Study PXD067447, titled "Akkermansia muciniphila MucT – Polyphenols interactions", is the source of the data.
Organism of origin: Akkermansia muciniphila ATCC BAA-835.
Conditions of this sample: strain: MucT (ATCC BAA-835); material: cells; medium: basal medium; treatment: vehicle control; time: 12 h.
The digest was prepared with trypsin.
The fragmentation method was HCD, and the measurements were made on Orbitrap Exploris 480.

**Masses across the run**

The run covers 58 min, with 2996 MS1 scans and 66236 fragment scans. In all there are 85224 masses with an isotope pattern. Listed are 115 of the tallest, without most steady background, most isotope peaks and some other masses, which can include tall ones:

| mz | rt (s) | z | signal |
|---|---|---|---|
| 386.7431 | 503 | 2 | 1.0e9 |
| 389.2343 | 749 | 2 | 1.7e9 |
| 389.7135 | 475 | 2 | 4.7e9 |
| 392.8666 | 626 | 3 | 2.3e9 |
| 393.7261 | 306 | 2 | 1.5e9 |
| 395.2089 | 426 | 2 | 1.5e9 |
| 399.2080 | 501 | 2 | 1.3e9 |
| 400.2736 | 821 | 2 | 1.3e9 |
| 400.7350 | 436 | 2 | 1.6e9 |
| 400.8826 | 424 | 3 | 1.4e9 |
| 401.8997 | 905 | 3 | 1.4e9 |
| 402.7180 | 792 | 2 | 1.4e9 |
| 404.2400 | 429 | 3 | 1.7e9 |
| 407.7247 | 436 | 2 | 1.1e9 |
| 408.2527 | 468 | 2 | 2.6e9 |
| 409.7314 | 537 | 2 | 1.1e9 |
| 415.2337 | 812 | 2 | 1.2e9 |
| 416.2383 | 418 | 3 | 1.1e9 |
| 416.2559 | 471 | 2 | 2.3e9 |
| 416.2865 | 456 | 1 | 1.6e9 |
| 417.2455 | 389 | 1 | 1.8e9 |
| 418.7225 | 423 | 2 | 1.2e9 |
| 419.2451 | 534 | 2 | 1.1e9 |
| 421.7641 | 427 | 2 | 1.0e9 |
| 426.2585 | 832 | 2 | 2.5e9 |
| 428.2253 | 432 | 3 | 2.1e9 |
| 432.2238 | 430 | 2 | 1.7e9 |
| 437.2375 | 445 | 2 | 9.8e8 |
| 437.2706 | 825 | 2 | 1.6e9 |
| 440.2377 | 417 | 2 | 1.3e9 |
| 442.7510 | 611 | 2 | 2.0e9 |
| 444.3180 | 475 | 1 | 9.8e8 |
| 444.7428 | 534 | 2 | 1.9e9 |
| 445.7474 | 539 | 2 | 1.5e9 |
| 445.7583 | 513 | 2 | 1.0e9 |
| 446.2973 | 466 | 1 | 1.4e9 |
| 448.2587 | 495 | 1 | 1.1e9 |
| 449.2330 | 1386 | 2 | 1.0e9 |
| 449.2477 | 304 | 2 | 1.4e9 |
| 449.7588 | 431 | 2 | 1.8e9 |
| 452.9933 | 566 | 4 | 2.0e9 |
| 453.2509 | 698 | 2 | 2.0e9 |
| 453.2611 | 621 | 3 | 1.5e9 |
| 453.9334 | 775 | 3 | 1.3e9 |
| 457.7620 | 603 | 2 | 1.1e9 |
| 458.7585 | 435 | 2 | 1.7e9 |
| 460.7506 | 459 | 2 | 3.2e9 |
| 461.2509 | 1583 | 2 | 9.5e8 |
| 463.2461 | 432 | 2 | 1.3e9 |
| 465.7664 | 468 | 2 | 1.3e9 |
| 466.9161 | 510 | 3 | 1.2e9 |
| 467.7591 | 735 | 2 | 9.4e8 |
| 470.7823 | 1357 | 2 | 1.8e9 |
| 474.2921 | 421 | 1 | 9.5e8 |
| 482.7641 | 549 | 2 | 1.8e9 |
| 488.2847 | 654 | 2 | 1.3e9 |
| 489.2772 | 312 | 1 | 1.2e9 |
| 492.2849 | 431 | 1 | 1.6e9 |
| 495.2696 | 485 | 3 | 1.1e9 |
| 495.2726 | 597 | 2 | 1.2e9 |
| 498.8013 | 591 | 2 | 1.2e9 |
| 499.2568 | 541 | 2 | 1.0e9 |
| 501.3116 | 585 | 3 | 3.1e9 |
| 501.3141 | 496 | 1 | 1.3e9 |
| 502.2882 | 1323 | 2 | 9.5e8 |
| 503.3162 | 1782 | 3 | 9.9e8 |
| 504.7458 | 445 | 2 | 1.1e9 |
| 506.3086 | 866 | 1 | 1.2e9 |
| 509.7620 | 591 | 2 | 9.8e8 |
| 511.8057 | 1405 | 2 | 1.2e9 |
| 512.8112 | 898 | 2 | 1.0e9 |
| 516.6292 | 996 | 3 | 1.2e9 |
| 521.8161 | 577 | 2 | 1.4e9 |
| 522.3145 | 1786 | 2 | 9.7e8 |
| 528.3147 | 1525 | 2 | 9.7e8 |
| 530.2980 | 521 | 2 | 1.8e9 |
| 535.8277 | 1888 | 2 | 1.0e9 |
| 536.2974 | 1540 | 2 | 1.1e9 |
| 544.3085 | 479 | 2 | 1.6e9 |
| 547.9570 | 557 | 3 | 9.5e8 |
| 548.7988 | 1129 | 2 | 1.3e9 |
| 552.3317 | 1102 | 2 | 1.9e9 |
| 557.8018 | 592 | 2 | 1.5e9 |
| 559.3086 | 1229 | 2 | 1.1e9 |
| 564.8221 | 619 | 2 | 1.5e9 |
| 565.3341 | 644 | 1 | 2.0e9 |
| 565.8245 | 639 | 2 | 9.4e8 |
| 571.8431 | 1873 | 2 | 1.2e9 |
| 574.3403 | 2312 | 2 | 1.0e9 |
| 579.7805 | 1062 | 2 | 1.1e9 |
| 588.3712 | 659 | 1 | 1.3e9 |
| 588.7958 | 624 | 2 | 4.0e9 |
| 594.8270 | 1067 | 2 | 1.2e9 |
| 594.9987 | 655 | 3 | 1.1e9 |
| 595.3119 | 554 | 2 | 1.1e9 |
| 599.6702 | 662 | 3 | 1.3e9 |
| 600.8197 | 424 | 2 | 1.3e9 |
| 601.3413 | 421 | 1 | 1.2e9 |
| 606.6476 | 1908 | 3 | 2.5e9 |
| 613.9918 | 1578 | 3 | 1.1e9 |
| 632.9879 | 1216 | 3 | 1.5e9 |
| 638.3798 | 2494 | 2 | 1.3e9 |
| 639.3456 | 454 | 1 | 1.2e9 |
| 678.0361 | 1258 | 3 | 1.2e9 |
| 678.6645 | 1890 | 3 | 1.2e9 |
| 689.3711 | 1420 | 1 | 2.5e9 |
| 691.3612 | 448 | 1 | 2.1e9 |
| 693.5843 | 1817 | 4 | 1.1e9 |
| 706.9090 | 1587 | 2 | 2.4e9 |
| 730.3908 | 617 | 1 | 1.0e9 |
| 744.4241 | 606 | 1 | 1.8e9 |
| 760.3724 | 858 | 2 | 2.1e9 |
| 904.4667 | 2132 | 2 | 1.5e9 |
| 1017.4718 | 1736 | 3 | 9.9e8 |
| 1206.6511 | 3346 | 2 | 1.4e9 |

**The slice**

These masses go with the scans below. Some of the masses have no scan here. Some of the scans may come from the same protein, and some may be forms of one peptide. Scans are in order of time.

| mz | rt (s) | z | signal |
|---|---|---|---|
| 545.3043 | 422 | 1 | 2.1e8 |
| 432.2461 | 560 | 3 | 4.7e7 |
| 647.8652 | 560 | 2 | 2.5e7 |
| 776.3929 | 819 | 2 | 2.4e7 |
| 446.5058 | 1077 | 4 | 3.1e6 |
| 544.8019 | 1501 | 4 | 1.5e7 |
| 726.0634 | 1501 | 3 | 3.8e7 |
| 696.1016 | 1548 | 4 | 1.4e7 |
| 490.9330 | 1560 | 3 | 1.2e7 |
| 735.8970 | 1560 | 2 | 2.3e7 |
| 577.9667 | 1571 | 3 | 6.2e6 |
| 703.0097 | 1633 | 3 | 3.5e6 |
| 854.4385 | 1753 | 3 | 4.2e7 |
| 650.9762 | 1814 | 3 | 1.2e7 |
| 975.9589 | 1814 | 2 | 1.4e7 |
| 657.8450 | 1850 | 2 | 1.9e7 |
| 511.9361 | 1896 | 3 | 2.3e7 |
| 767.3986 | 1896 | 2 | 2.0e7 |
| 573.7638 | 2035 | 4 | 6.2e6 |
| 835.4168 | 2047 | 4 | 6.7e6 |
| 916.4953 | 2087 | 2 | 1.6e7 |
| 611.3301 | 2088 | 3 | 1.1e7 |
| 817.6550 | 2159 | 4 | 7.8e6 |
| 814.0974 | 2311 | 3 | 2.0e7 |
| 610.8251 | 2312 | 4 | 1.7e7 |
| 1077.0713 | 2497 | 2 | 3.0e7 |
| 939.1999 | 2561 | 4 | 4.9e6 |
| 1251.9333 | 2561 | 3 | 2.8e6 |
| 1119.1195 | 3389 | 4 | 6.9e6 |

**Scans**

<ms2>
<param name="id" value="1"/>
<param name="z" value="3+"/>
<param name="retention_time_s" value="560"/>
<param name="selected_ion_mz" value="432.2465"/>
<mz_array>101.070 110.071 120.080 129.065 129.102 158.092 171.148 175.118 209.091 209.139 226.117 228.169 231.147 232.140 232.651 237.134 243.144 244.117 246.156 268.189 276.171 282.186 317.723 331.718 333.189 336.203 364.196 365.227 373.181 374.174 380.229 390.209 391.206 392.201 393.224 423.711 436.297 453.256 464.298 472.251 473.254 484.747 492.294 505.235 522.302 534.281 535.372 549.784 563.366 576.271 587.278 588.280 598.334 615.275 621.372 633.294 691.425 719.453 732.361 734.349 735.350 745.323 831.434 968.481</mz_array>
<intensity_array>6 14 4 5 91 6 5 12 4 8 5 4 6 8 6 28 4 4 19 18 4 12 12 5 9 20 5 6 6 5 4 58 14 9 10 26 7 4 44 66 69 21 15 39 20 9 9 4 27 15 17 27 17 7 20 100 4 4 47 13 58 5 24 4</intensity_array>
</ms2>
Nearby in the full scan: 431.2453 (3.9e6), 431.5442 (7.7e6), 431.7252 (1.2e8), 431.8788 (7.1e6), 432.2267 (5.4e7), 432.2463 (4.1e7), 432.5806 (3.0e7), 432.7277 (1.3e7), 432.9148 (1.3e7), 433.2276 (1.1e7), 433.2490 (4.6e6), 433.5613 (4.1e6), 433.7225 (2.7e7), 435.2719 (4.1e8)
Match: VKVHVVGADGTGR (firm)
Fragment matches:
internal GA-CO: 101.070
imm. H: 110.071
internal GA: 129.065
y1-NH3: 158.092
y1: 175.118
internal VH-CO: 209.139
b2: 228.169
y2: 232.140
b4^2+: 232.651
internal VH: 237.134
y5-H2O^2+: 244.117
b5^2+: 282.186
b6^2+: 331.718
y3: 333.189
internal VHV: 336.203
internal KVH: 365.227
y4-NH3: 373.181
y4: 390.209
internal HVVG: 393.224
b9^2+: 453.256
b4: 464.298
b10-NH3^2+: 473.254
y10^2+: 484.747
y5: 505.235
y11^2+: 534.281
a5: 535.372
b5: 563.366
y6: 576.271
y12^2+: 598.334
y7-H2O: 615.275
y7: 633.294
b7: 719.453
y8: 732.361
y9: 831.434
y10: 968.481

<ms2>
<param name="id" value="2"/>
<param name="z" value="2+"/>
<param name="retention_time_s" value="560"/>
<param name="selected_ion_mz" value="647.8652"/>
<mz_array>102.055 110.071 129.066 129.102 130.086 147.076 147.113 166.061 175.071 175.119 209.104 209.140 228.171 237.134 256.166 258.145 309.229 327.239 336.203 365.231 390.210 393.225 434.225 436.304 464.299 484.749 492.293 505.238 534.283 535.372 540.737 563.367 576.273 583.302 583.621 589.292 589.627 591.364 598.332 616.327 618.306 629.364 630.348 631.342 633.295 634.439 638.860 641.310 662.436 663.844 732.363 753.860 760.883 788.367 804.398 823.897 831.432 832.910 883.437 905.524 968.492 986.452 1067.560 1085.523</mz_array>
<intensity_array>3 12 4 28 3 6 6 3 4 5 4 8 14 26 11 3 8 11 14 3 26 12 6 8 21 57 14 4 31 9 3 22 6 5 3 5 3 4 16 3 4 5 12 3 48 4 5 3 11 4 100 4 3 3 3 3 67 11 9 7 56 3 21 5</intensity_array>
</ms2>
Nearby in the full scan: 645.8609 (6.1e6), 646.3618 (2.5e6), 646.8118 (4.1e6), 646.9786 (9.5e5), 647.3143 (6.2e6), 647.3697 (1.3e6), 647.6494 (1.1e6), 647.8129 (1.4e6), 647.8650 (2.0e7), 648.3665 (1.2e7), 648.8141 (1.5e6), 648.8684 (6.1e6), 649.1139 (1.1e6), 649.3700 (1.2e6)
The same neutral mass as scan 1, in a different charge state and at about the same time. Recurring here: scan 1's y6, y7, y8, y9, y10, y10^2+, y11^2+ and y12^2+.
Match: VKVHVVGADGTGR (firm)
Fragment matches:
imm. H: 110.071
internal GA: 129.066
y1: 175.119
internal VH-CO: 209.140
b2: 228.171
internal VH: 237.134
internal VVG: 256.166
b3-H2O: 309.229
b3: 327.239
internal VHV: 336.203
internal KVH: 365.231
y4: 390.210
internal HVVG: 393.225
a4: 436.304
b4: 464.299
y10^2+: 484.749
y5: 505.238
y11^2+: 534.283
a5: 535.372
b5: 563.367
y6: 576.273
y12^2+: 598.332
y7: 633.295
a6: 634.439
prec-H2O^2+: 638.860
b6: 662.436
y8: 732.363
y9: 831.432
b9: 905.524
y10: 968.492
y11: 1067.560

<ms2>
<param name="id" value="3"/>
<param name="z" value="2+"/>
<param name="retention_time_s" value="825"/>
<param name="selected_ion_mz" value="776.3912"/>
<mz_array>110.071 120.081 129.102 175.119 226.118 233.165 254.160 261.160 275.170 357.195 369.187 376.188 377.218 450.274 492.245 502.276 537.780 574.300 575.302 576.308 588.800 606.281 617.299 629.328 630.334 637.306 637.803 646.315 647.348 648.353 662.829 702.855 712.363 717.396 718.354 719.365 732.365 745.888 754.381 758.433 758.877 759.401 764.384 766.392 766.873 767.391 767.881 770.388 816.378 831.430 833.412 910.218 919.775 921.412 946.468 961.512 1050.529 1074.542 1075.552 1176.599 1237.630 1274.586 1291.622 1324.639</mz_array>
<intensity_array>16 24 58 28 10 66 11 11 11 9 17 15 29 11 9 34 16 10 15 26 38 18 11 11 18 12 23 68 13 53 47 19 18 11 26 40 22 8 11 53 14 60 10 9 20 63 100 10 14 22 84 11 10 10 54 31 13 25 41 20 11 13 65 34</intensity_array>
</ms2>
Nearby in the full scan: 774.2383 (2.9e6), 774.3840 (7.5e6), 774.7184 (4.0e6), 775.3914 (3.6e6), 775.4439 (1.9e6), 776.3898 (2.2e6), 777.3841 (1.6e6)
Match: FIDTNKNLNDTTR (firm)
Fragment matches:
imm. F: 120.081
y1: 175.119
a2: 233.165
b2: 261.160
b3: 376.188
y3: 377.218
y4: 492.245
y10^2+: 588.800
y5: 606.281
y11-H2O^2+: 637.306
y11-NH3^2+: 637.803
y11^2+: 646.315
y12^2+: 702.855
b6: 719.365
prec-H2O^2+: 767.391
prec-NH3^2+: 767.881
b7-NH3: 816.378
b7: 833.412
y8: 961.512
y9: 1075.552
y10: 1176.599
y11-NH3: 1274.586
y11: 1291.622

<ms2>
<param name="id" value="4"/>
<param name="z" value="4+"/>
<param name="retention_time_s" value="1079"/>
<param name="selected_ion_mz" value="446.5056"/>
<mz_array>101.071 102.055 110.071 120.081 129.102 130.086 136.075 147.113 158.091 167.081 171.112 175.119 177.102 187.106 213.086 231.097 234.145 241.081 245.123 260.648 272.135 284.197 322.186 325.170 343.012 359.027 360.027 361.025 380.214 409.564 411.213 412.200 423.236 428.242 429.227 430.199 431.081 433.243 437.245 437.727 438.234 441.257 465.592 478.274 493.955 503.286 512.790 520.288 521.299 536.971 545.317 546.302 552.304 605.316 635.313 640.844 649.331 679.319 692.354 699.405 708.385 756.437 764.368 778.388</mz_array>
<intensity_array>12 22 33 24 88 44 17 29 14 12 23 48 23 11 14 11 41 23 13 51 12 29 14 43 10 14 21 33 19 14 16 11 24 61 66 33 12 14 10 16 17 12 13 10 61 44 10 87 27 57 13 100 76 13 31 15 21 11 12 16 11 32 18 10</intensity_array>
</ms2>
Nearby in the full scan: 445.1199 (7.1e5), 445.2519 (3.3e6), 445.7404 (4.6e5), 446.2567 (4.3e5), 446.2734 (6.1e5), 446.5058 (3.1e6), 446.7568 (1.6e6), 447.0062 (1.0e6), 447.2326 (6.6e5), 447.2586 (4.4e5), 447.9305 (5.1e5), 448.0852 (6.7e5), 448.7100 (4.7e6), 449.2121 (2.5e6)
Match: GFELRRPVDRAPLEK (good)
Fragment matches:
imm. E: 102.055
imm. F: 120.081
y1-H2O: 129.102
y1-NH3: 130.086
y1: 147.113
a2: 177.102
b6^2+: 380.214
b10^3+: 409.564
b11^3+: 433.243
b12^3+: 465.592
b8^2+: 478.274
b13^3+: 503.286
y9^2+: 512.790
b14^3+: 546.302
b10-NH3^2+: 605.316
b11-NH3^2+: 640.844

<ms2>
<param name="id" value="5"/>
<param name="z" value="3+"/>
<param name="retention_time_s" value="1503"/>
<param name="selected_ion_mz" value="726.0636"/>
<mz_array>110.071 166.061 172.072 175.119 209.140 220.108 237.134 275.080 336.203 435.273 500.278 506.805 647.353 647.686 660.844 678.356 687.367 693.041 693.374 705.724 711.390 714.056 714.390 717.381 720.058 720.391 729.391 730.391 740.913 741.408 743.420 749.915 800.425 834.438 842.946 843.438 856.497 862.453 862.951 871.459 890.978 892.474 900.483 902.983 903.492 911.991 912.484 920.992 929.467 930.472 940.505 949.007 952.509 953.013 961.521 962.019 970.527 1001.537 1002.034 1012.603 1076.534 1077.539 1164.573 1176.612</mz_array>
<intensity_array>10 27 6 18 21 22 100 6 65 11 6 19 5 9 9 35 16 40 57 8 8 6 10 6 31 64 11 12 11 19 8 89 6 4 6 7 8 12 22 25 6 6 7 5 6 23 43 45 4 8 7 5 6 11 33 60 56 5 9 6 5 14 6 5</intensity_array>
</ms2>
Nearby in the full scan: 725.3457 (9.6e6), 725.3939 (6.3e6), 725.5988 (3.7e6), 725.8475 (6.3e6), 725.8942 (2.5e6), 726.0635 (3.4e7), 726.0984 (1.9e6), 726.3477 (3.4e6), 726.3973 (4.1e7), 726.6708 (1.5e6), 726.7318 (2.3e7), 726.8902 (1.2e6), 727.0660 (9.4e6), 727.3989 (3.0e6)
Match: VHVVGADGTGRDRIPAWITR (good)
Fragment matches:
imm. H: 110.071
y1: 175.119
a2: 209.140
b2: 237.134
b3: 336.203
b4: 435.273
y8^2+: 506.805
y18^3+: 647.353
y18^3+ M+1: 647.686
b13^2+: 660.844
b7: 678.356
y19^3+: 693.041
y19^3+ M+1: 693.374
b14^2+: 717.381
prec-H2O^3+: 720.058
prec-NH3^3+: 720.391
y13-H2O^2+: 740.913
y13-NH3^2+: 741.408
y6: 743.420
y13^2+: 749.915
y15-NH3^2+: 834.438
y15^2+: 842.946
y7: 856.497
y16-H2O^2+: 862.453
y16-NH3^2+: 862.951
y16^2+: 871.459
y17-H2O^2+: 911.991
y17-NH3^2+: 912.484
y17^2+: 920.992
y18-H2O^2+: 961.521
y18-NH3^2+: 962.019
y18^2+: 970.527
b19^2+: 1001.537
b19^2+ M+1: 1002.034
y8: 1012.603
b12: 1164.573
Probable second peptide in the scan: NGCVFEAPVQTER (2+), giving b2 172.072, b3 275.080, y6 729.391, y7 800.425, y8 929.467, y9 1076.534

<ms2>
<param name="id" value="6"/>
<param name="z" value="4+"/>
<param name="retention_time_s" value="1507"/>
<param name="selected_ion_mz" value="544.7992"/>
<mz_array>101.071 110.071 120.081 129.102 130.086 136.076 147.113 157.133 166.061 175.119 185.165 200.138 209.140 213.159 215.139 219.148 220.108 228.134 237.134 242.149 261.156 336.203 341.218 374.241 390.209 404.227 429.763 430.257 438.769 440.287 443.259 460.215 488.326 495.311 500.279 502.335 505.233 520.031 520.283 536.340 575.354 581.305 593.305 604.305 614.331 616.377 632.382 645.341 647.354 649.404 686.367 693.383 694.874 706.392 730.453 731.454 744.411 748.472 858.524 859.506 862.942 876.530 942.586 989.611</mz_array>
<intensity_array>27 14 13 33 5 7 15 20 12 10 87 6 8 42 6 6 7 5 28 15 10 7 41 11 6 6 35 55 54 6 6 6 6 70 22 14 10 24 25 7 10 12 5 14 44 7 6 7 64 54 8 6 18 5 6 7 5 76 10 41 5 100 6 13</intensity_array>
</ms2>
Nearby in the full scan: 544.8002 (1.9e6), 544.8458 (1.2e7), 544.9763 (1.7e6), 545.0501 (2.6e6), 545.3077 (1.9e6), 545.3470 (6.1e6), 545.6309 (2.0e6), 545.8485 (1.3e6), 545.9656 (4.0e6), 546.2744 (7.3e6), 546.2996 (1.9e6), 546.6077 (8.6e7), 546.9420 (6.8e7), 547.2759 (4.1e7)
Same neutral mass as scan 5, at another charge and at about the same time. The peaks in common include that scan's b2, b3, y1 and y18^3+.
Match: VHVVGADGTGRDRIPAWITR (good)
Fragment matches:
imm. H: 110.071
y1: 175.119
a2: 209.140
b2: 237.134
b3: 336.203
y13^3+: 500.279
y19^4+: 520.031
y19^4+ M+1: 520.283
y16^3+: 581.305
y17^3+: 614.331
y18^3+: 647.354
y16-NH3^2+: 862.942
Probable second peptide in the scan: VLQVFKLNK (2+), giving y1 147.113, b2 213.159, y2 261.156, b3 341.218, y3 374.241, b4 440.287, y4 502.335, y5 649.404, y6 748.472, y7 876.530, y8 989.611

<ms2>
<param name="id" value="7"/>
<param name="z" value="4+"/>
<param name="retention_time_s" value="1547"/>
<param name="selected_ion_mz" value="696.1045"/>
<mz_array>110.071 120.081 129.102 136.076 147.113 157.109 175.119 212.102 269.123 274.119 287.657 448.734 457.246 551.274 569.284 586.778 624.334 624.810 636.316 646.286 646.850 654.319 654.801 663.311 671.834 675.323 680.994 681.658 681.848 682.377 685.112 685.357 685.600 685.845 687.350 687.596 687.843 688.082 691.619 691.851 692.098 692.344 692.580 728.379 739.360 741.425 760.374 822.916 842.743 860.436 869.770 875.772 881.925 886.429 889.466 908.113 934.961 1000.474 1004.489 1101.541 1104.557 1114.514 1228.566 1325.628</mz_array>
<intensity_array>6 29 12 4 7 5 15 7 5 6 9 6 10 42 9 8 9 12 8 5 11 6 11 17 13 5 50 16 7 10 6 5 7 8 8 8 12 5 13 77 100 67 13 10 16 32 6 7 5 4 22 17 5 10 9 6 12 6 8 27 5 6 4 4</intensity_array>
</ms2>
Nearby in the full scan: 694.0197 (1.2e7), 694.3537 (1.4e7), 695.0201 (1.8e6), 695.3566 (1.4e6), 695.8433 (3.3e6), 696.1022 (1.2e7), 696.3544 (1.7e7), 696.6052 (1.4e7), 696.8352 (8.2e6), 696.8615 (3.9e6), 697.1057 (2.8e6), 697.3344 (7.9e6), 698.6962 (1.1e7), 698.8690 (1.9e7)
Match: RVSLIGDFNGWNRESHPLERNER (good)
Fragment matches:
imm. H: 110.071
b2-NH3^2+: 120.081
y1-H2O: 157.109
y1: 175.119
y4^2+: 287.657
y7-NH3^2+: 448.734
y7^2+: 457.246
y9^2+: 569.284
y10-H2O^2+: 624.810
b12-NH3^2+: 671.834
y16^3+: 680.994
prec-NH3^4+: 691.851
prec-NH3^4+ M+1: 692.098
prec-NH3^4+ M+2: 692.344
b7: 741.425
y12-NH3^2+: 760.374
b14^2+: 822.916
y21^3+: 842.743
b22^3+: 869.770
y22^3+: 875.772
y14-NH3^2+: 881.925
b16^2+: 934.961
b19^2+: 1104.557

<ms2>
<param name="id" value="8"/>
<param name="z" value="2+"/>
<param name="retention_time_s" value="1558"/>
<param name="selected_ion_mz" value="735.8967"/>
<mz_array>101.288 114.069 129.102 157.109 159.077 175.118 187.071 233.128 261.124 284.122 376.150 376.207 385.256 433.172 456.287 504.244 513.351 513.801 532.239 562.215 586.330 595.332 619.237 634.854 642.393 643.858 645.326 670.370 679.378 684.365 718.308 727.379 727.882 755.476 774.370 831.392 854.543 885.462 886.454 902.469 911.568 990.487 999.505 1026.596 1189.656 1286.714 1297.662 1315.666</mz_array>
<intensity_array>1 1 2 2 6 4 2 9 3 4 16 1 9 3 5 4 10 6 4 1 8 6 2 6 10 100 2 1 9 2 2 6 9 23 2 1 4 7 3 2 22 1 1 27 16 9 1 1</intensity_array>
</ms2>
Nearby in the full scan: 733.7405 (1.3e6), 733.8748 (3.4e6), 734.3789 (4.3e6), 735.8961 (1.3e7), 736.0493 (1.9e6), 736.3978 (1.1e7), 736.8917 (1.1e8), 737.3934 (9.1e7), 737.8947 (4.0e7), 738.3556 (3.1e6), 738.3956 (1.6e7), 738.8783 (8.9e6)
Match: RQWSLVDNPSLR (good)
Fragment matches:
y1-H2O: 157.109
y1: 175.118
y5: 586.330
prec-NH3^2+: 727.379
prec-NH3^2+ M+1: 727.882
b7: 885.462
b8: 999.505
y11-NH3: 1297.662
Probable second peptide in the scan: DAPYDGVLEKPLR (2+), giving b2 187.071, b3 284.122, y3 385.256, y4 513.351, b5 562.215, b6 619.237, y5 642.393, b7 718.308, y6 755.476, b8 831.392, y7 854.543, y8 911.568, y9 1026.596, y10 1189.656, y11 1286.714

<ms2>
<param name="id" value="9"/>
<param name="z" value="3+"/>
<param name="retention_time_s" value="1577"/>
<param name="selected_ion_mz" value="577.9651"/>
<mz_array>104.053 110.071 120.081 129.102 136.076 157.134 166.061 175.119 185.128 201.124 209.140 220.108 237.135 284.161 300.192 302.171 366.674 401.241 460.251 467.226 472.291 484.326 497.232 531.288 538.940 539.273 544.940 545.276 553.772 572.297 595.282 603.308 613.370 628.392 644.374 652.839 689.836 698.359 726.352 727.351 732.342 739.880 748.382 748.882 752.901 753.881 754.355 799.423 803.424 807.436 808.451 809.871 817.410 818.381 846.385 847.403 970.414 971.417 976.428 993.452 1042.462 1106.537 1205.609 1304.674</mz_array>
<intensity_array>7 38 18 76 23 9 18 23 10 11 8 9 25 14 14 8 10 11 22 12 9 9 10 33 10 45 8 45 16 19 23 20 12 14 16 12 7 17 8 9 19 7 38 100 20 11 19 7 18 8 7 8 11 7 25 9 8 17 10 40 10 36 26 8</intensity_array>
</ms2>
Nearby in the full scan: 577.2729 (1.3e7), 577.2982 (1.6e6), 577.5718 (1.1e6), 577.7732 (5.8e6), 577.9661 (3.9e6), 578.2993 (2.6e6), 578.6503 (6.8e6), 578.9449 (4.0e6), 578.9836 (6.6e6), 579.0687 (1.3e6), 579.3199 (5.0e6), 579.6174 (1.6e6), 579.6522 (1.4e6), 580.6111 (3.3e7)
Match: VHTYREFADEVLPR (good)
Fragment matches:
imm. H: 110.071
imm. F: 120.081
imm. Y: 136.076
y1: 175.119
a2: 209.140
b2: 237.135
b7^2+: 467.226
y4: 484.326
y13^3+: 544.940
prec-NH3^3+: 572.297
y5: 613.370
y12-NH3^2+: 739.880
y12^2+: 748.382
y7: 799.423

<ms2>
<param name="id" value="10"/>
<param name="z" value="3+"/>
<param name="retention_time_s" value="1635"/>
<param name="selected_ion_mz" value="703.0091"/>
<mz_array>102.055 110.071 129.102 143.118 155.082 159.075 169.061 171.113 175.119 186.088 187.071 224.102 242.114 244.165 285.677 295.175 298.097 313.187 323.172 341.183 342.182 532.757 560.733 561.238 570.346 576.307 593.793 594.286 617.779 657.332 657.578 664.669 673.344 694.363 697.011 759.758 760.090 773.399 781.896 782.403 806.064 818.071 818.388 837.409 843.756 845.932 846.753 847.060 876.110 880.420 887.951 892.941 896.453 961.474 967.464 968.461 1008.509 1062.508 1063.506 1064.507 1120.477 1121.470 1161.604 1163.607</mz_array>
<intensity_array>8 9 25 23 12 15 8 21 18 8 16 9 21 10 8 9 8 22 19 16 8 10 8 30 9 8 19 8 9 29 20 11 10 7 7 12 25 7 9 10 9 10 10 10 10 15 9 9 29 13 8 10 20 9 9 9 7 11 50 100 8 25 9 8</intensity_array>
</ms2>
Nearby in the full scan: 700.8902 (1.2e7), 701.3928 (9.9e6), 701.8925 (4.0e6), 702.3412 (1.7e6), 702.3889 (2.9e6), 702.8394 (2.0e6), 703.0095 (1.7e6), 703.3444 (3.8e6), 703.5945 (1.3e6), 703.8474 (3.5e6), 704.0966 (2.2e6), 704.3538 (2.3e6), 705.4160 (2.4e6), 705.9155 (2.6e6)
Match: DAETGAWTYREWAPAARR (good)
Fragment matches:
imm. E: 102.055
a2: 159.075
b2-H2O: 169.061
y1: 175.119
b2: 187.071
y5^2+: 285.677
y5: 570.346
y17^3+: 664.669
prec-H2O^3+: 697.011
y12^2+: 781.896
y12^2+ M+1: 782.403
y14^2+: 845.932
y15^2+: 896.453

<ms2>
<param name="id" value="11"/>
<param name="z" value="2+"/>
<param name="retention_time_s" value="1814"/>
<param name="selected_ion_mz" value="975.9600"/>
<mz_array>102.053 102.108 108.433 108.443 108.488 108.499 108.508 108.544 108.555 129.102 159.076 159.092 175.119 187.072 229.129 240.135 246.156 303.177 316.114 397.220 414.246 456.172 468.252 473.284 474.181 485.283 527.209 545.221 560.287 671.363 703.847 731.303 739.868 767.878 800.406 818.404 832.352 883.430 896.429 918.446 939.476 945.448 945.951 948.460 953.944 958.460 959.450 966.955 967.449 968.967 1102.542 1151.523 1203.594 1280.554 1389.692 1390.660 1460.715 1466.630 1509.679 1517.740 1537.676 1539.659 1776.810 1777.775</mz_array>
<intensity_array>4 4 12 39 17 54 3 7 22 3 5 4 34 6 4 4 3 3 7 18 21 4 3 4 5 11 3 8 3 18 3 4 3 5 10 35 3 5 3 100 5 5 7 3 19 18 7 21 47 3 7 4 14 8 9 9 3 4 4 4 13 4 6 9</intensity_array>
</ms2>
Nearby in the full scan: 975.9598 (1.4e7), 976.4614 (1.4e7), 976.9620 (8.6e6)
Compared with scan 10, the neutral mass is about 156.10 Da lighter. Shared peaks include scan 10's b2 and y1. Shifted by that mass, divided by the ion's charge: that scan's y5 to 414.246 (y4 here), y12^2+ to 703.847 (y11^2+ here), y14^2+ to 767.878 (y13^2+ here), y15^2+ to 818.404 (y14^2+ here).
Match: DAETGAWTYREWAPAAR (firm)
Fragment matches:
a2: 159.076
imm. W: 159.092
y1: 175.119
b2: 187.072
y2-NH3: 229.129
internal APA: 240.135
y2: 246.156
b3: 316.114
y4-NH3: 397.220
y4: 414.246
b5-H2O: 456.172
y5-NH3: 468.252
b5: 474.181
y5: 485.283
b6-H2O: 527.209
b6: 545.221
y9^2+: 560.287
y6: 671.363
y11^2+: 703.847
b7: 731.303
y13^2+: 767.878
y7: 800.406
y14^2+: 818.404
b8: 832.352
y16^2+: 918.446
y8-NH3: 939.476
prec-H2O^2+: 966.955
prec-NH3^2+: 967.449
y9-NH3: 1102.542
b10: 1151.523
y10-NH3: 1203.594
b11: 1280.554
y12-NH3: 1460.715
b12: 1466.630
a13: 1509.679
y13-NH3: 1517.740
b13: 1537.676
b16: 1776.810

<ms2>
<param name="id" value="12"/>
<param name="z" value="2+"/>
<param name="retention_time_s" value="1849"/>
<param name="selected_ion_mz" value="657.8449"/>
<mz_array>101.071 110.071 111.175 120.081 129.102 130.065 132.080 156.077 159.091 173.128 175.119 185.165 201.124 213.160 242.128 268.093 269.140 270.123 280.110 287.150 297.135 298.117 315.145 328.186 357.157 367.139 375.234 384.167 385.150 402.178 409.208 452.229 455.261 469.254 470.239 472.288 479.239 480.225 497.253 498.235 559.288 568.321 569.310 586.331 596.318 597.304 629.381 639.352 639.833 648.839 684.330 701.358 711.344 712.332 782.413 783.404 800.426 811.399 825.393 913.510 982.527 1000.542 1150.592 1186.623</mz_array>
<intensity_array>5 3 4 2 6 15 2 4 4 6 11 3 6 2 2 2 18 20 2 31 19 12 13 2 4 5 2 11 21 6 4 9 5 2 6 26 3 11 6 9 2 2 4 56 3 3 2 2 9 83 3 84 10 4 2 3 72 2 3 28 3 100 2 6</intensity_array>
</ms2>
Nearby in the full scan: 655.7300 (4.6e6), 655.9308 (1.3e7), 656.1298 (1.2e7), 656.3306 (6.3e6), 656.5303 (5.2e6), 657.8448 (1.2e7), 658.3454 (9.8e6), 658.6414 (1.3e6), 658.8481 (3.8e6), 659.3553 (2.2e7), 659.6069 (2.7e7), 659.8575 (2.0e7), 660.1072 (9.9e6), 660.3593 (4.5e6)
Match: QWSLVDNPSLR (firm)
Fragment matches:
a1: 101.071
imm. W: 159.091
internal SL-CO: 173.128
y1: 175.119
internal LV-CO: 185.165
internal SL: 201.124
internal LV: 213.160
a2: 287.150
b2-H2O: 297.135
b2-NH3: 298.117
b2: 315.145
internal LVD: 328.186
y3: 375.234
b3-H2O: 384.167
b3-NH3: 385.150
b3: 402.178
y4-NH3: 455.261
y4: 472.288
b4-H2O: 497.253
b4-NH3: 498.235
y5-H2O: 568.321
y5-NH3: 569.310
y5: 586.331
b5-H2O: 596.318
b5-NH3: 597.304
prec-H2O^2+: 648.839
y6-NH3: 684.330
y6: 701.358
b6-H2O: 711.344
b6-NH3: 712.332
y7-H2O: 782.413
y7-NH3: 783.404
y7: 800.426
b7-H2O: 825.393
y8: 913.510
y9-H2O: 982.527
y9: 1000.542
y10: 1186.623

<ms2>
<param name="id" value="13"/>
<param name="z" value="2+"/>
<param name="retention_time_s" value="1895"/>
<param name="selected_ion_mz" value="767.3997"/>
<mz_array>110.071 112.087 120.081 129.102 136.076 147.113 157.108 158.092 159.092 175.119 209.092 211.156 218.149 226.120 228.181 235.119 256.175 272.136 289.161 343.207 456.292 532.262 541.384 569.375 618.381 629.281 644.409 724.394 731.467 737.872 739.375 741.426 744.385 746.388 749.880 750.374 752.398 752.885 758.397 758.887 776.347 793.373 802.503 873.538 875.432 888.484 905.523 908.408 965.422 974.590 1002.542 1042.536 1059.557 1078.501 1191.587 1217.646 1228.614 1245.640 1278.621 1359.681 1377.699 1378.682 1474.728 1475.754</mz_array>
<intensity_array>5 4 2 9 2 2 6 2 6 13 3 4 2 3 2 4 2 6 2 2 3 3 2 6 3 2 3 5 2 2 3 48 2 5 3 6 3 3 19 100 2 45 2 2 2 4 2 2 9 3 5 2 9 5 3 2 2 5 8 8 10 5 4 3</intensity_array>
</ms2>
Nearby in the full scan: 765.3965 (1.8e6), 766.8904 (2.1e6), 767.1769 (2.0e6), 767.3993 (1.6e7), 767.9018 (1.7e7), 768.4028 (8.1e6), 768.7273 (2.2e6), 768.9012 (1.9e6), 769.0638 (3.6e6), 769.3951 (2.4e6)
Match: RVSLIGDFNGWNR (firm)
Fragment matches:
imm. R-NH3: 112.087
imm. F: 120.081
y1-H2O: 157.108
y1-NH3: 158.092
imm. W: 159.092
y1: 175.119
a2: 228.181
b2: 256.175
y2-NH3: 272.136
y2: 289.161
b3: 343.207
b4: 456.292
y4: 532.262
a5: 541.384
b5: 569.375
y5-NH3: 629.281
b7-NH3: 724.394
b7: 741.426
prec-H2O^2+: 758.397
prec-NH3^2+: 758.887
y6-NH3: 776.347
y6: 793.373
b8: 888.484
y7: 908.408
y8: 965.422
b9: 1002.542
b10-NH3: 1042.536
b10: 1059.557
y9: 1078.501
y10: 1191.587
a11: 1217.646
b11-NH3: 1228.614
b11: 1245.640
y11: 1278.621
b12: 1359.681
y12: 1377.699
Probable second peptide in the scan: NKPHVNVGTIGHVDHGKTSLTAAITSVLAK (4+), giving y1 147.113, y2 218.149, y6 618.381, y7 731.467, y8 802.503, y9 873.538, y10 974.590

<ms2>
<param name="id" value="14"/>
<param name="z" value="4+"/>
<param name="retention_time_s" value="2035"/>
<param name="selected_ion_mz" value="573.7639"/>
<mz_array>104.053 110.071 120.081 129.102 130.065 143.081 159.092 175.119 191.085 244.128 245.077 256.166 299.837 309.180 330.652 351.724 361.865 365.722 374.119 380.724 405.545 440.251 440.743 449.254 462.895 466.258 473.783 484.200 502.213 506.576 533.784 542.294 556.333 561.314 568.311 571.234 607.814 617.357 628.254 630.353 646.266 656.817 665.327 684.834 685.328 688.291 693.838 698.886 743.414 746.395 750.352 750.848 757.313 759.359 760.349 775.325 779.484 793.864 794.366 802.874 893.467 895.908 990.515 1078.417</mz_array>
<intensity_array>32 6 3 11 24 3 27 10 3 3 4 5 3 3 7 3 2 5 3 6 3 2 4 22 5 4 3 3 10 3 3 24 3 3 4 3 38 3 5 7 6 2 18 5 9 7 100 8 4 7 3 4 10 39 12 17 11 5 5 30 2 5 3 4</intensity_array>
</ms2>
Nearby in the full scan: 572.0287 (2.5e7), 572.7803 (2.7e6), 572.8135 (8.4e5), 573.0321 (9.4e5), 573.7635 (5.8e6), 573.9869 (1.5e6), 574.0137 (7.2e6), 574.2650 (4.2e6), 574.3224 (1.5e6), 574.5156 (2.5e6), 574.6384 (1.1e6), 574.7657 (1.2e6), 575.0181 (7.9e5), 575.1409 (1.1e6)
Match: KDEEWSMGDMWHTLTNRR (firm)
Fragment matches:
imm. M: 104.053
imm. H: 110.071
imm. W: 159.092
y1: 175.119
b2: 244.128
internal DE: 245.077
y7^3+: 299.837
y8^3+: 361.865
internal DEE: 374.119
y6^2+: 380.724
y9^3+: 405.545
y7-H2O^2+: 440.251
y7-NH3^2+: 440.743
y7^2+: 449.254
y11^3+: 462.895
b4-H2O: 484.200
b4: 502.213
y12^3+: 506.576
y8-NH3^2+: 533.784
y8^2+: 542.294
y9^2+: 607.814
y10-NH3^2+: 656.817
y10^2+: 665.327
y11-H2O^2+: 684.834
y11-NH3^2+: 685.328
b5: 688.291
y11^2+: 693.838
y6-NH3: 743.414
y12-H2O^2+: 750.352
y12-NH3^2+: 750.848
b6-H2O: 757.313
y12^2+: 759.359
b6: 775.325
y13-H2O^2+: 793.864
y13-NH3^2+: 794.366
y13^2+: 802.874
y14^2+: 895.908
b9: 1078.417

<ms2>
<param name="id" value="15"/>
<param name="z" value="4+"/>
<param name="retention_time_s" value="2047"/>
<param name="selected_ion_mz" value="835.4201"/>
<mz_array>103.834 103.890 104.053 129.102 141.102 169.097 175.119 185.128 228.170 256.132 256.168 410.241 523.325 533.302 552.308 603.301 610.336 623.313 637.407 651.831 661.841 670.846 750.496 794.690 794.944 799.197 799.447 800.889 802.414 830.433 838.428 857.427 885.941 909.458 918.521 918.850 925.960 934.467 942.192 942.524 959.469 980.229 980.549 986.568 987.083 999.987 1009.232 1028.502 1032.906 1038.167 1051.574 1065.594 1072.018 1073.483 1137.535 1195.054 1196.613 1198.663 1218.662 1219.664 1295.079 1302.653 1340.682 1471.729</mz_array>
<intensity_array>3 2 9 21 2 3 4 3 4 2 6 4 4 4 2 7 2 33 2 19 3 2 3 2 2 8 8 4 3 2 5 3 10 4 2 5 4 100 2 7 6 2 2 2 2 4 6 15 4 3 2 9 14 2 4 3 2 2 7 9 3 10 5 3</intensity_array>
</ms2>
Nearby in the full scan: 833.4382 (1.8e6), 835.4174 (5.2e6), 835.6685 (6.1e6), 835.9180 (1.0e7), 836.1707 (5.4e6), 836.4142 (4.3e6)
Match: VKPGAIAIAEDMSGMPGLC(pam)RPVDEGGIGFSHR (fair)
Fragment matches:
imm. M: 104.053
y1: 175.119
internal AI: 185.128
b2: 228.170
internal AIA: 256.168
internal PGAIA: 410.241
internal PGAIAI: 523.325
b11^2+: 533.302
y5: 603.301
y17^3+: 623.313
b7: 637.407
b14-H2O^2+: 661.841
b14^2+: 670.846
b8: 750.496
y14^2+: 800.889
y8: 830.433
y15^2+: 857.427
y16^2+: 885.941
y17-NH3^2+: 925.960
y17^2+: 934.467
y9: 959.469
y18^2+: 999.987
y19^2+: 1028.502
b11: 1065.594
y20^2+: 1072.018
y21^2+: 1137.535
y22^2+: 1195.054
y24^2+: 1295.079
b14: 1340.682
b15: 1471.729

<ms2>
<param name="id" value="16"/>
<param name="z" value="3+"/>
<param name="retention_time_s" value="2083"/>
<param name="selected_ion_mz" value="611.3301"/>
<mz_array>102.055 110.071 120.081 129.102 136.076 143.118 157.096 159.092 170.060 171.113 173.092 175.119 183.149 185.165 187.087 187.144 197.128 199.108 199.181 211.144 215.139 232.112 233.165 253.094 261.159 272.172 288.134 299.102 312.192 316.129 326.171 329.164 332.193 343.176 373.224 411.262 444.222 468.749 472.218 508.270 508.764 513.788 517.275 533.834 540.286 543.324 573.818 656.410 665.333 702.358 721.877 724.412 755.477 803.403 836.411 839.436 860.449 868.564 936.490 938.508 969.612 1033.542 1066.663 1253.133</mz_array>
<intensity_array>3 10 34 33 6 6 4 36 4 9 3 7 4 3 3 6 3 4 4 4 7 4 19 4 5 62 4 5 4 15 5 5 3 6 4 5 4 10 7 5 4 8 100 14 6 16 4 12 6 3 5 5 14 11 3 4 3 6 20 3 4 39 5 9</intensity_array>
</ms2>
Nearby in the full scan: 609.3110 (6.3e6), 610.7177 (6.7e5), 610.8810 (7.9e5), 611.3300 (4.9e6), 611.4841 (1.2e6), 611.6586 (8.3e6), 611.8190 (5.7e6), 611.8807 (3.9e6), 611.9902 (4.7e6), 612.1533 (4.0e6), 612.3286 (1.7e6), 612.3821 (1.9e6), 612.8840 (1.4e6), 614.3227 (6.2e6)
Match: GVWEITLPPDALAHGQK (firm)
Fragment matches:
imm. E: 102.055
imm. H: 110.071
a2: 129.102
b2: 157.096
imm. W: 159.092
internal LP-CO: 183.149
internal IT-CO: 187.144
internal IT-H2O: 197.128
internal LP: 211.144
internal IT: 215.139
internal WE-CO: 288.134
internal TLP: 312.192
internal WE: 316.129
y3: 332.193
b3: 343.176
a4: 444.222
y9^2+: 468.749
b4: 472.218
y10-H2O^2+: 508.270
y10-NH3^2+: 508.764
y10^2+: 517.275
y5: 540.286
y11^2+: 573.818
y7: 724.412
y8: 839.436
y9: 936.490
y10: 1033.542
Probable second peptide in the scan: GVPTIVLGIPTR (2+), giving y1 175.119, y5 543.324, y6 656.410, y7 755.477, y8 868.564, y9 969.612, y10 1066.663

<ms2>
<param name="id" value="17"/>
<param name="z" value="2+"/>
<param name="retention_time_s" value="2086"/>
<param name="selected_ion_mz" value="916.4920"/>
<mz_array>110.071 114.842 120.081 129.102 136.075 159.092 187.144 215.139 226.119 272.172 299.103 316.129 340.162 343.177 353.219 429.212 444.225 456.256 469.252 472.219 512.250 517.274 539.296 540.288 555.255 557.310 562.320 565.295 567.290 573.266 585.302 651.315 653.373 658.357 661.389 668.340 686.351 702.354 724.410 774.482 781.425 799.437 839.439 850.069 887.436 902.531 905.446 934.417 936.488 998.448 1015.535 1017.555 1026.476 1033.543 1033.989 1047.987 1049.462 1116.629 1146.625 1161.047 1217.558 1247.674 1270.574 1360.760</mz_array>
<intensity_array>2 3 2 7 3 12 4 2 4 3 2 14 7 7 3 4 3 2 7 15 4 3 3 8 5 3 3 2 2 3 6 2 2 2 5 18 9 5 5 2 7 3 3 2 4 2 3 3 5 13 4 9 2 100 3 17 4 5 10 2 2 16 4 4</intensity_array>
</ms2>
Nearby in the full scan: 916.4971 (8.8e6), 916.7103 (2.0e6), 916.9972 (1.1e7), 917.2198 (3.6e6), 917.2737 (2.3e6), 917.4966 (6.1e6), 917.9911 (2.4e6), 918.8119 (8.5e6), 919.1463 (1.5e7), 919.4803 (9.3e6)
Same neutral mass as scan 16, at another charge and at about the same time. Recurring here: that scan's b3, b4, y5, y7, y8, y9, y10 and y10^2+.
Match: GVWEITLPPDALAHGQK (firm)
Fragment matches:
imm. H: 110.071
a2: 129.102
imm. W: 159.092
internal IT-CO: 187.144
internal IT: 215.139
internal WE: 316.129
b3: 343.177
internal WEI: 429.212
a4: 444.225
y4: 469.252
b4: 472.219
y10^2+: 517.274
y5: 540.288
a5: 557.310
internal PPDALA: 565.295
b5-H2O: 567.290
b5: 585.302
y6: 653.373
a6: 658.357
b6-H2O: 668.340
b6: 686.351
y7: 724.410
b7-H2O: 781.425
b7: 799.437
y8: 839.439
y9: 936.488
y10-H2O: 1015.535
y10: 1033.543
y11: 1146.625
y12: 1247.674
y13: 1360.760

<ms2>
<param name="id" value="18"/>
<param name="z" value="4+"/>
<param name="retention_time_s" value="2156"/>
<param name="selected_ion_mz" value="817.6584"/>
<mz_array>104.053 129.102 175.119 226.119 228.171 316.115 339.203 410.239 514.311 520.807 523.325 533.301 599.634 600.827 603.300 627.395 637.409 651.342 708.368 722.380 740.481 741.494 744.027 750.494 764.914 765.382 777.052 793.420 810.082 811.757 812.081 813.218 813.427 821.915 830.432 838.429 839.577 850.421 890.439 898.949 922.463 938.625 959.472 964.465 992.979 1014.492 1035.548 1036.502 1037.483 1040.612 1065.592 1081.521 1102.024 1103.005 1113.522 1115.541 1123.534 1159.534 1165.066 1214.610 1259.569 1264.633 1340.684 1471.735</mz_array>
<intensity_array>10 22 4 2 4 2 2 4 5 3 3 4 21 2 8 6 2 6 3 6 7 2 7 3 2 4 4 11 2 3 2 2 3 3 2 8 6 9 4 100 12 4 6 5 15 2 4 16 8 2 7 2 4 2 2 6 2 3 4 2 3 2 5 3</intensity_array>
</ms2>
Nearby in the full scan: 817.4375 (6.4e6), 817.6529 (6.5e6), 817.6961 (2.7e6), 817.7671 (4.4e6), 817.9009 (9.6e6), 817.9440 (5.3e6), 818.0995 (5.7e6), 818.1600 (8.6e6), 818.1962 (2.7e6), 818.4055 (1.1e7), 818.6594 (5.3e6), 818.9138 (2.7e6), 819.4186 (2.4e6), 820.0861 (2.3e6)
Match: VKPGAIAIAEDMSGMPGLCRPVDEGGIGFSHR (firm)
Fragment matches:
imm. M: 104.053
y1: 175.119
internal PGA: 226.119
b2: 228.171
internal AED: 316.115
internal PGAI: 339.203
internal PGAIA: 410.239
internal PGAIAI: 523.325
b11^2+: 533.301
y17^3+: 599.634
y5: 603.300
b7: 637.409
b8: 750.494
y14^2+: 765.382
y15^2+: 821.915
y8: 830.432
y16^2+: 850.421
y17-NH3^2+: 890.439
y17^2+: 898.949
y9: 959.472
y18^2+: 964.465
y19^2+: 992.979
y20^2+: 1036.502
b11: 1065.592
y21^2+: 1102.024
y22^2+: 1159.534
y24^2+: 1259.569
b14: 1340.684
b15: 1471.735
Probable second peptide in the scan: GTKDLDKTILDTNLEAAYEIAR (3+), giving y6 722.380, y7 793.420, y8 922.463, y9 1035.548

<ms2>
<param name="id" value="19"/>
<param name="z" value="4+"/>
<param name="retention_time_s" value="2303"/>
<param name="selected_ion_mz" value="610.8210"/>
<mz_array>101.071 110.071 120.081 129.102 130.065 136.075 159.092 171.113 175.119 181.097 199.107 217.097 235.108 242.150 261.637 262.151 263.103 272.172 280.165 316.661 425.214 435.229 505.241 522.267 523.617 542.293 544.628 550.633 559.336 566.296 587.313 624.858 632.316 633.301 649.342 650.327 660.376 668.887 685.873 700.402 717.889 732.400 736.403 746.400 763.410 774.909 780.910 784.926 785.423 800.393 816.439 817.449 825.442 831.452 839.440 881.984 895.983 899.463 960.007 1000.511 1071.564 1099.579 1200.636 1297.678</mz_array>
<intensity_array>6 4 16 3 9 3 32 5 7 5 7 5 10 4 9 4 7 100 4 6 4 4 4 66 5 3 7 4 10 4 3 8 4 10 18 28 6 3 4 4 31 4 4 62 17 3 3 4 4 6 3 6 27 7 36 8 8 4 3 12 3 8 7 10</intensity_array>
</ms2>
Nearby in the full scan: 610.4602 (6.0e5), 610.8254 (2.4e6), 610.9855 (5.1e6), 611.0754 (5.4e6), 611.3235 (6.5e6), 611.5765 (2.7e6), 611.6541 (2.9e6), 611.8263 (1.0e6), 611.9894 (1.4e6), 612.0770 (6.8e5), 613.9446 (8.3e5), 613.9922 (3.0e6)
Match: MRRPPIPGLVMADGWLQPYSR (good)
Fragment matches:
imm. Q: 101.071
imm. Y: 136.075
imm. W: 159.092
internal GL: 171.113
y1: 175.119
internal LQ: 242.150
y4^2+: 261.637
y2: 262.151
y5-H2O^2+: 316.661
y3: 425.214
y4-NH3: 505.241
y4: 522.267
b10^2+: 559.336
b11^2+: 624.858
y5-H2O: 632.316
y5-NH3: 633.301
y5: 650.327
b12^2+: 660.376
b13^2+: 717.889
b14^2+: 746.400
y6: 763.410
b15^2+: 839.440
b16^2+: 895.983
b17^2+: 960.007

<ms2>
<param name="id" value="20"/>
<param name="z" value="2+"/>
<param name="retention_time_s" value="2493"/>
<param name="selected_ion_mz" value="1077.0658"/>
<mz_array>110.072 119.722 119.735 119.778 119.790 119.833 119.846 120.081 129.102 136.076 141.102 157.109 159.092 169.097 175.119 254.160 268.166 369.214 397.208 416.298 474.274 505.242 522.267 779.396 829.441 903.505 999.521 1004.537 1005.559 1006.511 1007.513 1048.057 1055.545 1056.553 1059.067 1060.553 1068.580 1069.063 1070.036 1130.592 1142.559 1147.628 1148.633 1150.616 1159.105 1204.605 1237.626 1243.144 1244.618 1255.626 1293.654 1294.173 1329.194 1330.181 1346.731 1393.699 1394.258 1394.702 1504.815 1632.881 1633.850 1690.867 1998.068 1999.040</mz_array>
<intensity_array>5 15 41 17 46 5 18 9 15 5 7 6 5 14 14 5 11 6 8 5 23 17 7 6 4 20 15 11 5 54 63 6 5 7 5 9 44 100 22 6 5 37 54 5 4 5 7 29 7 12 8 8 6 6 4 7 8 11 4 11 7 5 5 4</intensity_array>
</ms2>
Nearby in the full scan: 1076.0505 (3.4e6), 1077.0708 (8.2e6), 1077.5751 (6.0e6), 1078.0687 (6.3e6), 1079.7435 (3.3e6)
Match: RPPIPGLVMADGWLQPYSR (tentative)
Fragment matches:
imm. Y: 136.076
y1-H2O: 157.109
imm. W: 159.092
y1: 175.119
b2: 254.160
y4-NH3: 505.242
y4: 522.267
y8: 1006.511
y8 M+1: 1007.513
b11-NH3: 1130.592
b11: 1147.628

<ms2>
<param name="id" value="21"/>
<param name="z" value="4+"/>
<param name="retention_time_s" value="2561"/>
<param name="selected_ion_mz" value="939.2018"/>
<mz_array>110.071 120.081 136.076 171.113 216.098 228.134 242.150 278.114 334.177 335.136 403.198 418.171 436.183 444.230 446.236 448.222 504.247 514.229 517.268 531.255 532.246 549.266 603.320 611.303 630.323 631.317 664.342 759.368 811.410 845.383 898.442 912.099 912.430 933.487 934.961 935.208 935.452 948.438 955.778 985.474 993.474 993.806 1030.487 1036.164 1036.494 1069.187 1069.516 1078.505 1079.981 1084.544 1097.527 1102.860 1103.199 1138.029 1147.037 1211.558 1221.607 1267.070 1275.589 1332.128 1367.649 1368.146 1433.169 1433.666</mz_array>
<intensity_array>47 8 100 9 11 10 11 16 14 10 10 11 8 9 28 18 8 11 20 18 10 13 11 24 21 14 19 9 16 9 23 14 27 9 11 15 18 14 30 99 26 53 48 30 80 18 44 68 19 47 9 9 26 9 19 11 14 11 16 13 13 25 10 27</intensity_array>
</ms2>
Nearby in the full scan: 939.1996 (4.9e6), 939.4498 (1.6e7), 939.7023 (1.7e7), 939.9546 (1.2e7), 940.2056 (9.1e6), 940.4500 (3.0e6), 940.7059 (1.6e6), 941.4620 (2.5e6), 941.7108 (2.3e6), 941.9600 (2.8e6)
Match: LGYNTVQLMAIQEHPYYGSFGYHVSSFFAPSSR (firm)
Fragment matches:
imm. H: 110.071
imm. F: 120.081
imm. Y: 136.076
b2: 171.113
internal NT: 216.098
internal VQ: 228.134
internal QL: 242.150
internal YN: 278.114
b3: 334.177
internal GYN: 335.136
internal FAPS: 403.198
internal GYNT: 436.183
internal QLMA: 444.230
y4: 446.236
b4: 448.222
y5: 517.268
b5-H2O: 531.255
b5-NH3: 532.246
b5: 549.266
y11^2+: 611.303
b6-H2O: 630.323
b6-NH3: 631.317
y6: 664.342
b7-NH3: 759.368
y7: 811.410
y8: 898.442
y24^3+: 912.099
y24^3+ M+1: 912.430
prec-NH3^4+: 934.961
prec-NH3^4+ M+1: 935.208
prec-NH3^4+ M+2: 935.452
y17^2+: 948.438
y25^3+: 955.778
y9: 985.474
y26^3+: 993.474
y26^3+ M+1: 993.806
y27^3+: 1036.164
y27^3+ M+1: 1036.494
y28^3+: 1069.187
y28^3+ M+1: 1069.516
y19^2+: 1078.505
y10: 1084.544
y29^3+: 1102.860
y29^3+ M+1: 1103.199
y20-H2O^2+: 1138.029
y20^2+: 1147.037
y21^2+: 1211.558
y11: 1221.607
y22-NH3^2+: 1267.070
y22^2+: 1275.589
y23^2+: 1332.128
y24^2+: 1367.649
y24^2+ M+1: 1368.146
y25^2+: 1433.169
y25^2+ M+1: 1433.666

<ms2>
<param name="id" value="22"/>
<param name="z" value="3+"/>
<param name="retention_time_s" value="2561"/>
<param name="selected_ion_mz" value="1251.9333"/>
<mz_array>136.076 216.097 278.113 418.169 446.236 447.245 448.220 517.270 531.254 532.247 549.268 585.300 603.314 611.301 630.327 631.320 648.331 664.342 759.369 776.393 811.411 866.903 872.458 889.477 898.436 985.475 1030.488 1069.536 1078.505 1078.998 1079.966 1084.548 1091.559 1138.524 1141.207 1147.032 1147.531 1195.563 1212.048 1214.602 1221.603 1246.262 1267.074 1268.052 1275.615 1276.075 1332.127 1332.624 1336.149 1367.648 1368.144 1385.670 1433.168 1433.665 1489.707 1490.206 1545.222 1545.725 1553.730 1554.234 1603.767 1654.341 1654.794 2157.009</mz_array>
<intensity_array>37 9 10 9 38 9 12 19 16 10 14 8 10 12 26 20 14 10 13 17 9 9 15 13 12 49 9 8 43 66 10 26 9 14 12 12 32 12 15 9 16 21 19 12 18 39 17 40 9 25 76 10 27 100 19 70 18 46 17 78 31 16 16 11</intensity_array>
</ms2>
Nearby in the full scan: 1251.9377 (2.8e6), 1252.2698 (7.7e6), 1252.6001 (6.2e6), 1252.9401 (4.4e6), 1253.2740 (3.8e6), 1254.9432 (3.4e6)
Same neutral mass as scan 21, in a different charge state and at about the same time. Recurring here: that scan's y10, y11, y11^2+, y19^2+, y20^2+, y23^2+, y24^2+ and y25^2+.
Match: LGYNTVQLMAIQEHPYYGSFGYHVSSFFAPSSR (firm)
Fragment matches:
imm. Y: 136.076
internal NT: 216.097
internal YN: 278.113
y4: 446.236
b4: 448.220
y5: 517.270
b5-H2O: 531.254
b5-NH3: 532.247
b5: 549.268
y11^2+: 611.301
b6-H2O: 630.327
b6-NH3: 631.320
b6: 648.331
y6: 664.342
b7-NH3: 759.369
b7: 776.393
y7: 811.411
y16^2+: 866.903
b8-NH3: 872.458
b8: 889.477
y8: 898.436
y9: 985.475
y19^2+: 1078.505
y19^2+ M+1: 1078.998
y10: 1084.548
b10: 1091.559
y20-NH3^2+: 1138.524
y20^2+: 1147.032
y20^2+ M+1: 1147.531
y11: 1221.603
prec-NH3^3+: 1246.262
y23^2+: 1332.127
y23^2+ M+1: 1332.624
y24^2+: 1367.648
y24^2+ M+1: 1368.144
y25^2+: 1433.168
y26^2+: 1489.707
y27-NH3^2+: 1545.222
b27^2+: 1545.725
y27^2+: 1553.730
b29^2+: 1654.794

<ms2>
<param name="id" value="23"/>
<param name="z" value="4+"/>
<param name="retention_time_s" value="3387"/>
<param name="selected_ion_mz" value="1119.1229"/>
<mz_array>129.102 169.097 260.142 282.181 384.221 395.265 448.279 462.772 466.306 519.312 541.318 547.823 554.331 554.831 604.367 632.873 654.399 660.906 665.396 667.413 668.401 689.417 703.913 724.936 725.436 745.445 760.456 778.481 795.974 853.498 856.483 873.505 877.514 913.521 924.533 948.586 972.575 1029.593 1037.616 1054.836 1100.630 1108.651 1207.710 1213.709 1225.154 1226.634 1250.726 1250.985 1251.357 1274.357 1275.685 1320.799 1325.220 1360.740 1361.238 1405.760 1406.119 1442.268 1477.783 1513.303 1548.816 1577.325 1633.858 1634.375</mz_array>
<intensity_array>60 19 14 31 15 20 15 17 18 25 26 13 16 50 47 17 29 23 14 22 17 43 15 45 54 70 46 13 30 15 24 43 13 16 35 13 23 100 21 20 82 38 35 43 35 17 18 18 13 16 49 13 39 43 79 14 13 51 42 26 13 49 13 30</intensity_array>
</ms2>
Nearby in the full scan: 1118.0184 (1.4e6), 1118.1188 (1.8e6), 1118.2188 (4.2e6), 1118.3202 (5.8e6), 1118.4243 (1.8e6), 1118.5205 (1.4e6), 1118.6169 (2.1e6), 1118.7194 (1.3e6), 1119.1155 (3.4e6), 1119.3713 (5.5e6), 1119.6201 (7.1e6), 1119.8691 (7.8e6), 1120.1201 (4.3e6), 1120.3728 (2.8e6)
Match: unknown

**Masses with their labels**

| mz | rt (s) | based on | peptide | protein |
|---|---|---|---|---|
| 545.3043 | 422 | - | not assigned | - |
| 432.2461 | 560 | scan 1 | VKVHVVGADGTGR | 1,4-alpha-glucan branching enzyme (B2UML3) |
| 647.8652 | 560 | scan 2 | VKVHVVGADGTGR | 1,4-alpha-glucan branching enzyme (B2UML3) |
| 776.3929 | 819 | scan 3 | FIDTNKNLNDTTR | Uncharacterized protein (B2UPT3) |
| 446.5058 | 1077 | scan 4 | GFELRRPVDRAPLEK | Regulatory protein, FmdB family (B2UP24) |
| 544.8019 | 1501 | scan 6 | VHVVGADGTGRDRIPAWITR | 1,4-alpha-glucan branching enzyme (B2UML3) |
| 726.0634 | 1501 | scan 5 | VHVVGADGTGRDRIPAWITR | 1,4-alpha-glucan branching enzyme (B2UML3) |
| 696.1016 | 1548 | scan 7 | RVSLIGDFNGWNRESHPLERNER | 1,4-alpha-glucan branching enzyme (B2UML3) |
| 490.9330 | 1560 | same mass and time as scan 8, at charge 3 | RQWSLVDNPSLR | 1,4-alpha-glucan branching enzyme (B2UML3) |
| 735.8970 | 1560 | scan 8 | RQWSLVDNPSLR | 1,4-alpha-glucan branching enzyme (B2UML3) |
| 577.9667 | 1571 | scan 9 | VHTYREFADEVLPR | 1,4-alpha-glucan branching enzyme (B2UML3) |
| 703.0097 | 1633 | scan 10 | DAETGAWTYREWAPAARR | 1,4-alpha-glucan branching enzyme (B2UML3) |
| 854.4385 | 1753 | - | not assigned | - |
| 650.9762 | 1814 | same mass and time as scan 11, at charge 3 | DAETGAWTYREWAPAAR | 1,4-alpha-glucan branching enzyme (B2UML3) |
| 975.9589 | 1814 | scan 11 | DAETGAWTYREWAPAAR | 1,4-alpha-glucan branching enzyme (B2UML3) |
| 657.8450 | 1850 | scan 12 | QWSLVDNPSLR | 1,4-alpha-glucan branching enzyme (B2UML3) |
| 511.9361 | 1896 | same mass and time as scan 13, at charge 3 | RVSLIGDFNGWNR | 1,4-alpha-glucan branching enzyme (B2UML3) |
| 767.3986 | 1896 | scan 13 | RVSLIGDFNGWNR | 1,4-alpha-glucan branching enzyme (B2UML3) |
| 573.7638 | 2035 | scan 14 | KDEEWSMGDMWHTLTNRR | 1,4-alpha-glucan branching enzyme (B2UML3) |
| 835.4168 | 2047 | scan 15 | VKPGAIAIAEDMSGMPGLC(pam)RPVDEGGIGFSHR (uncertain) | 1,4-alpha-glucan branching enzyme (B2UML3), if the peptide is right |
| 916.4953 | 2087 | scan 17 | GVWEITLPPDALAHGQK | 1,4-alpha-glucan branching enzyme (B2UML3) |
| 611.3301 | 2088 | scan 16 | GVWEITLPPDALAHGQK | 1,4-alpha-glucan branching enzyme (B2UML3) |
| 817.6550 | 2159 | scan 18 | VKPGAIAIAEDMSGMPGLCRPVDEGGIGFSHR | 1,4-alpha-glucan branching enzyme (B2UML3) |
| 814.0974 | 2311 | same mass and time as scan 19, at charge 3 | MRRPPIPGLVMADGWLQPYSR | 1,4-alpha-glucan branching enzyme (B2UML3) |
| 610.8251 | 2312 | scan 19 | MRRPPIPGLVMADGWLQPYSR | 1,4-alpha-glucan branching enzyme (B2UML3) |
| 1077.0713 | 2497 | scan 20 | RPPIPGLVMADGWLQPYSR (uncertain) | 1,4-alpha-glucan branching enzyme (B2UML3), if the peptide is right |
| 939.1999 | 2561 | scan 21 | LGYNTVQLMAIQEHPYYGSFGYHVSSFFAPSSR | 1,4-alpha-glucan branching enzyme (B2UML3) |
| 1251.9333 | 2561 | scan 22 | LGYNTVQLMAIQEHPYYGSFGYHVSSFFAPSSR | 1,4-alpha-glucan branching enzyme (B2UML3) |
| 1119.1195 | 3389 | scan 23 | not assigned | - |

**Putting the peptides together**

- Scans 1, 2, 5, 6, 7, 8, 9, 10, 11, 12, 13, 14, 16, 17, 18, 19, 21 and 22: 14 peptides of 1,4-alpha-glucan branching enzyme (Amuc_1751, B2UML3). These scans cover residues 1-21, 59-137, 189-202, 206-238, 377-408, 425-442 and 538-549 of its 678 residues. Scans 15 and 20 may belong here too.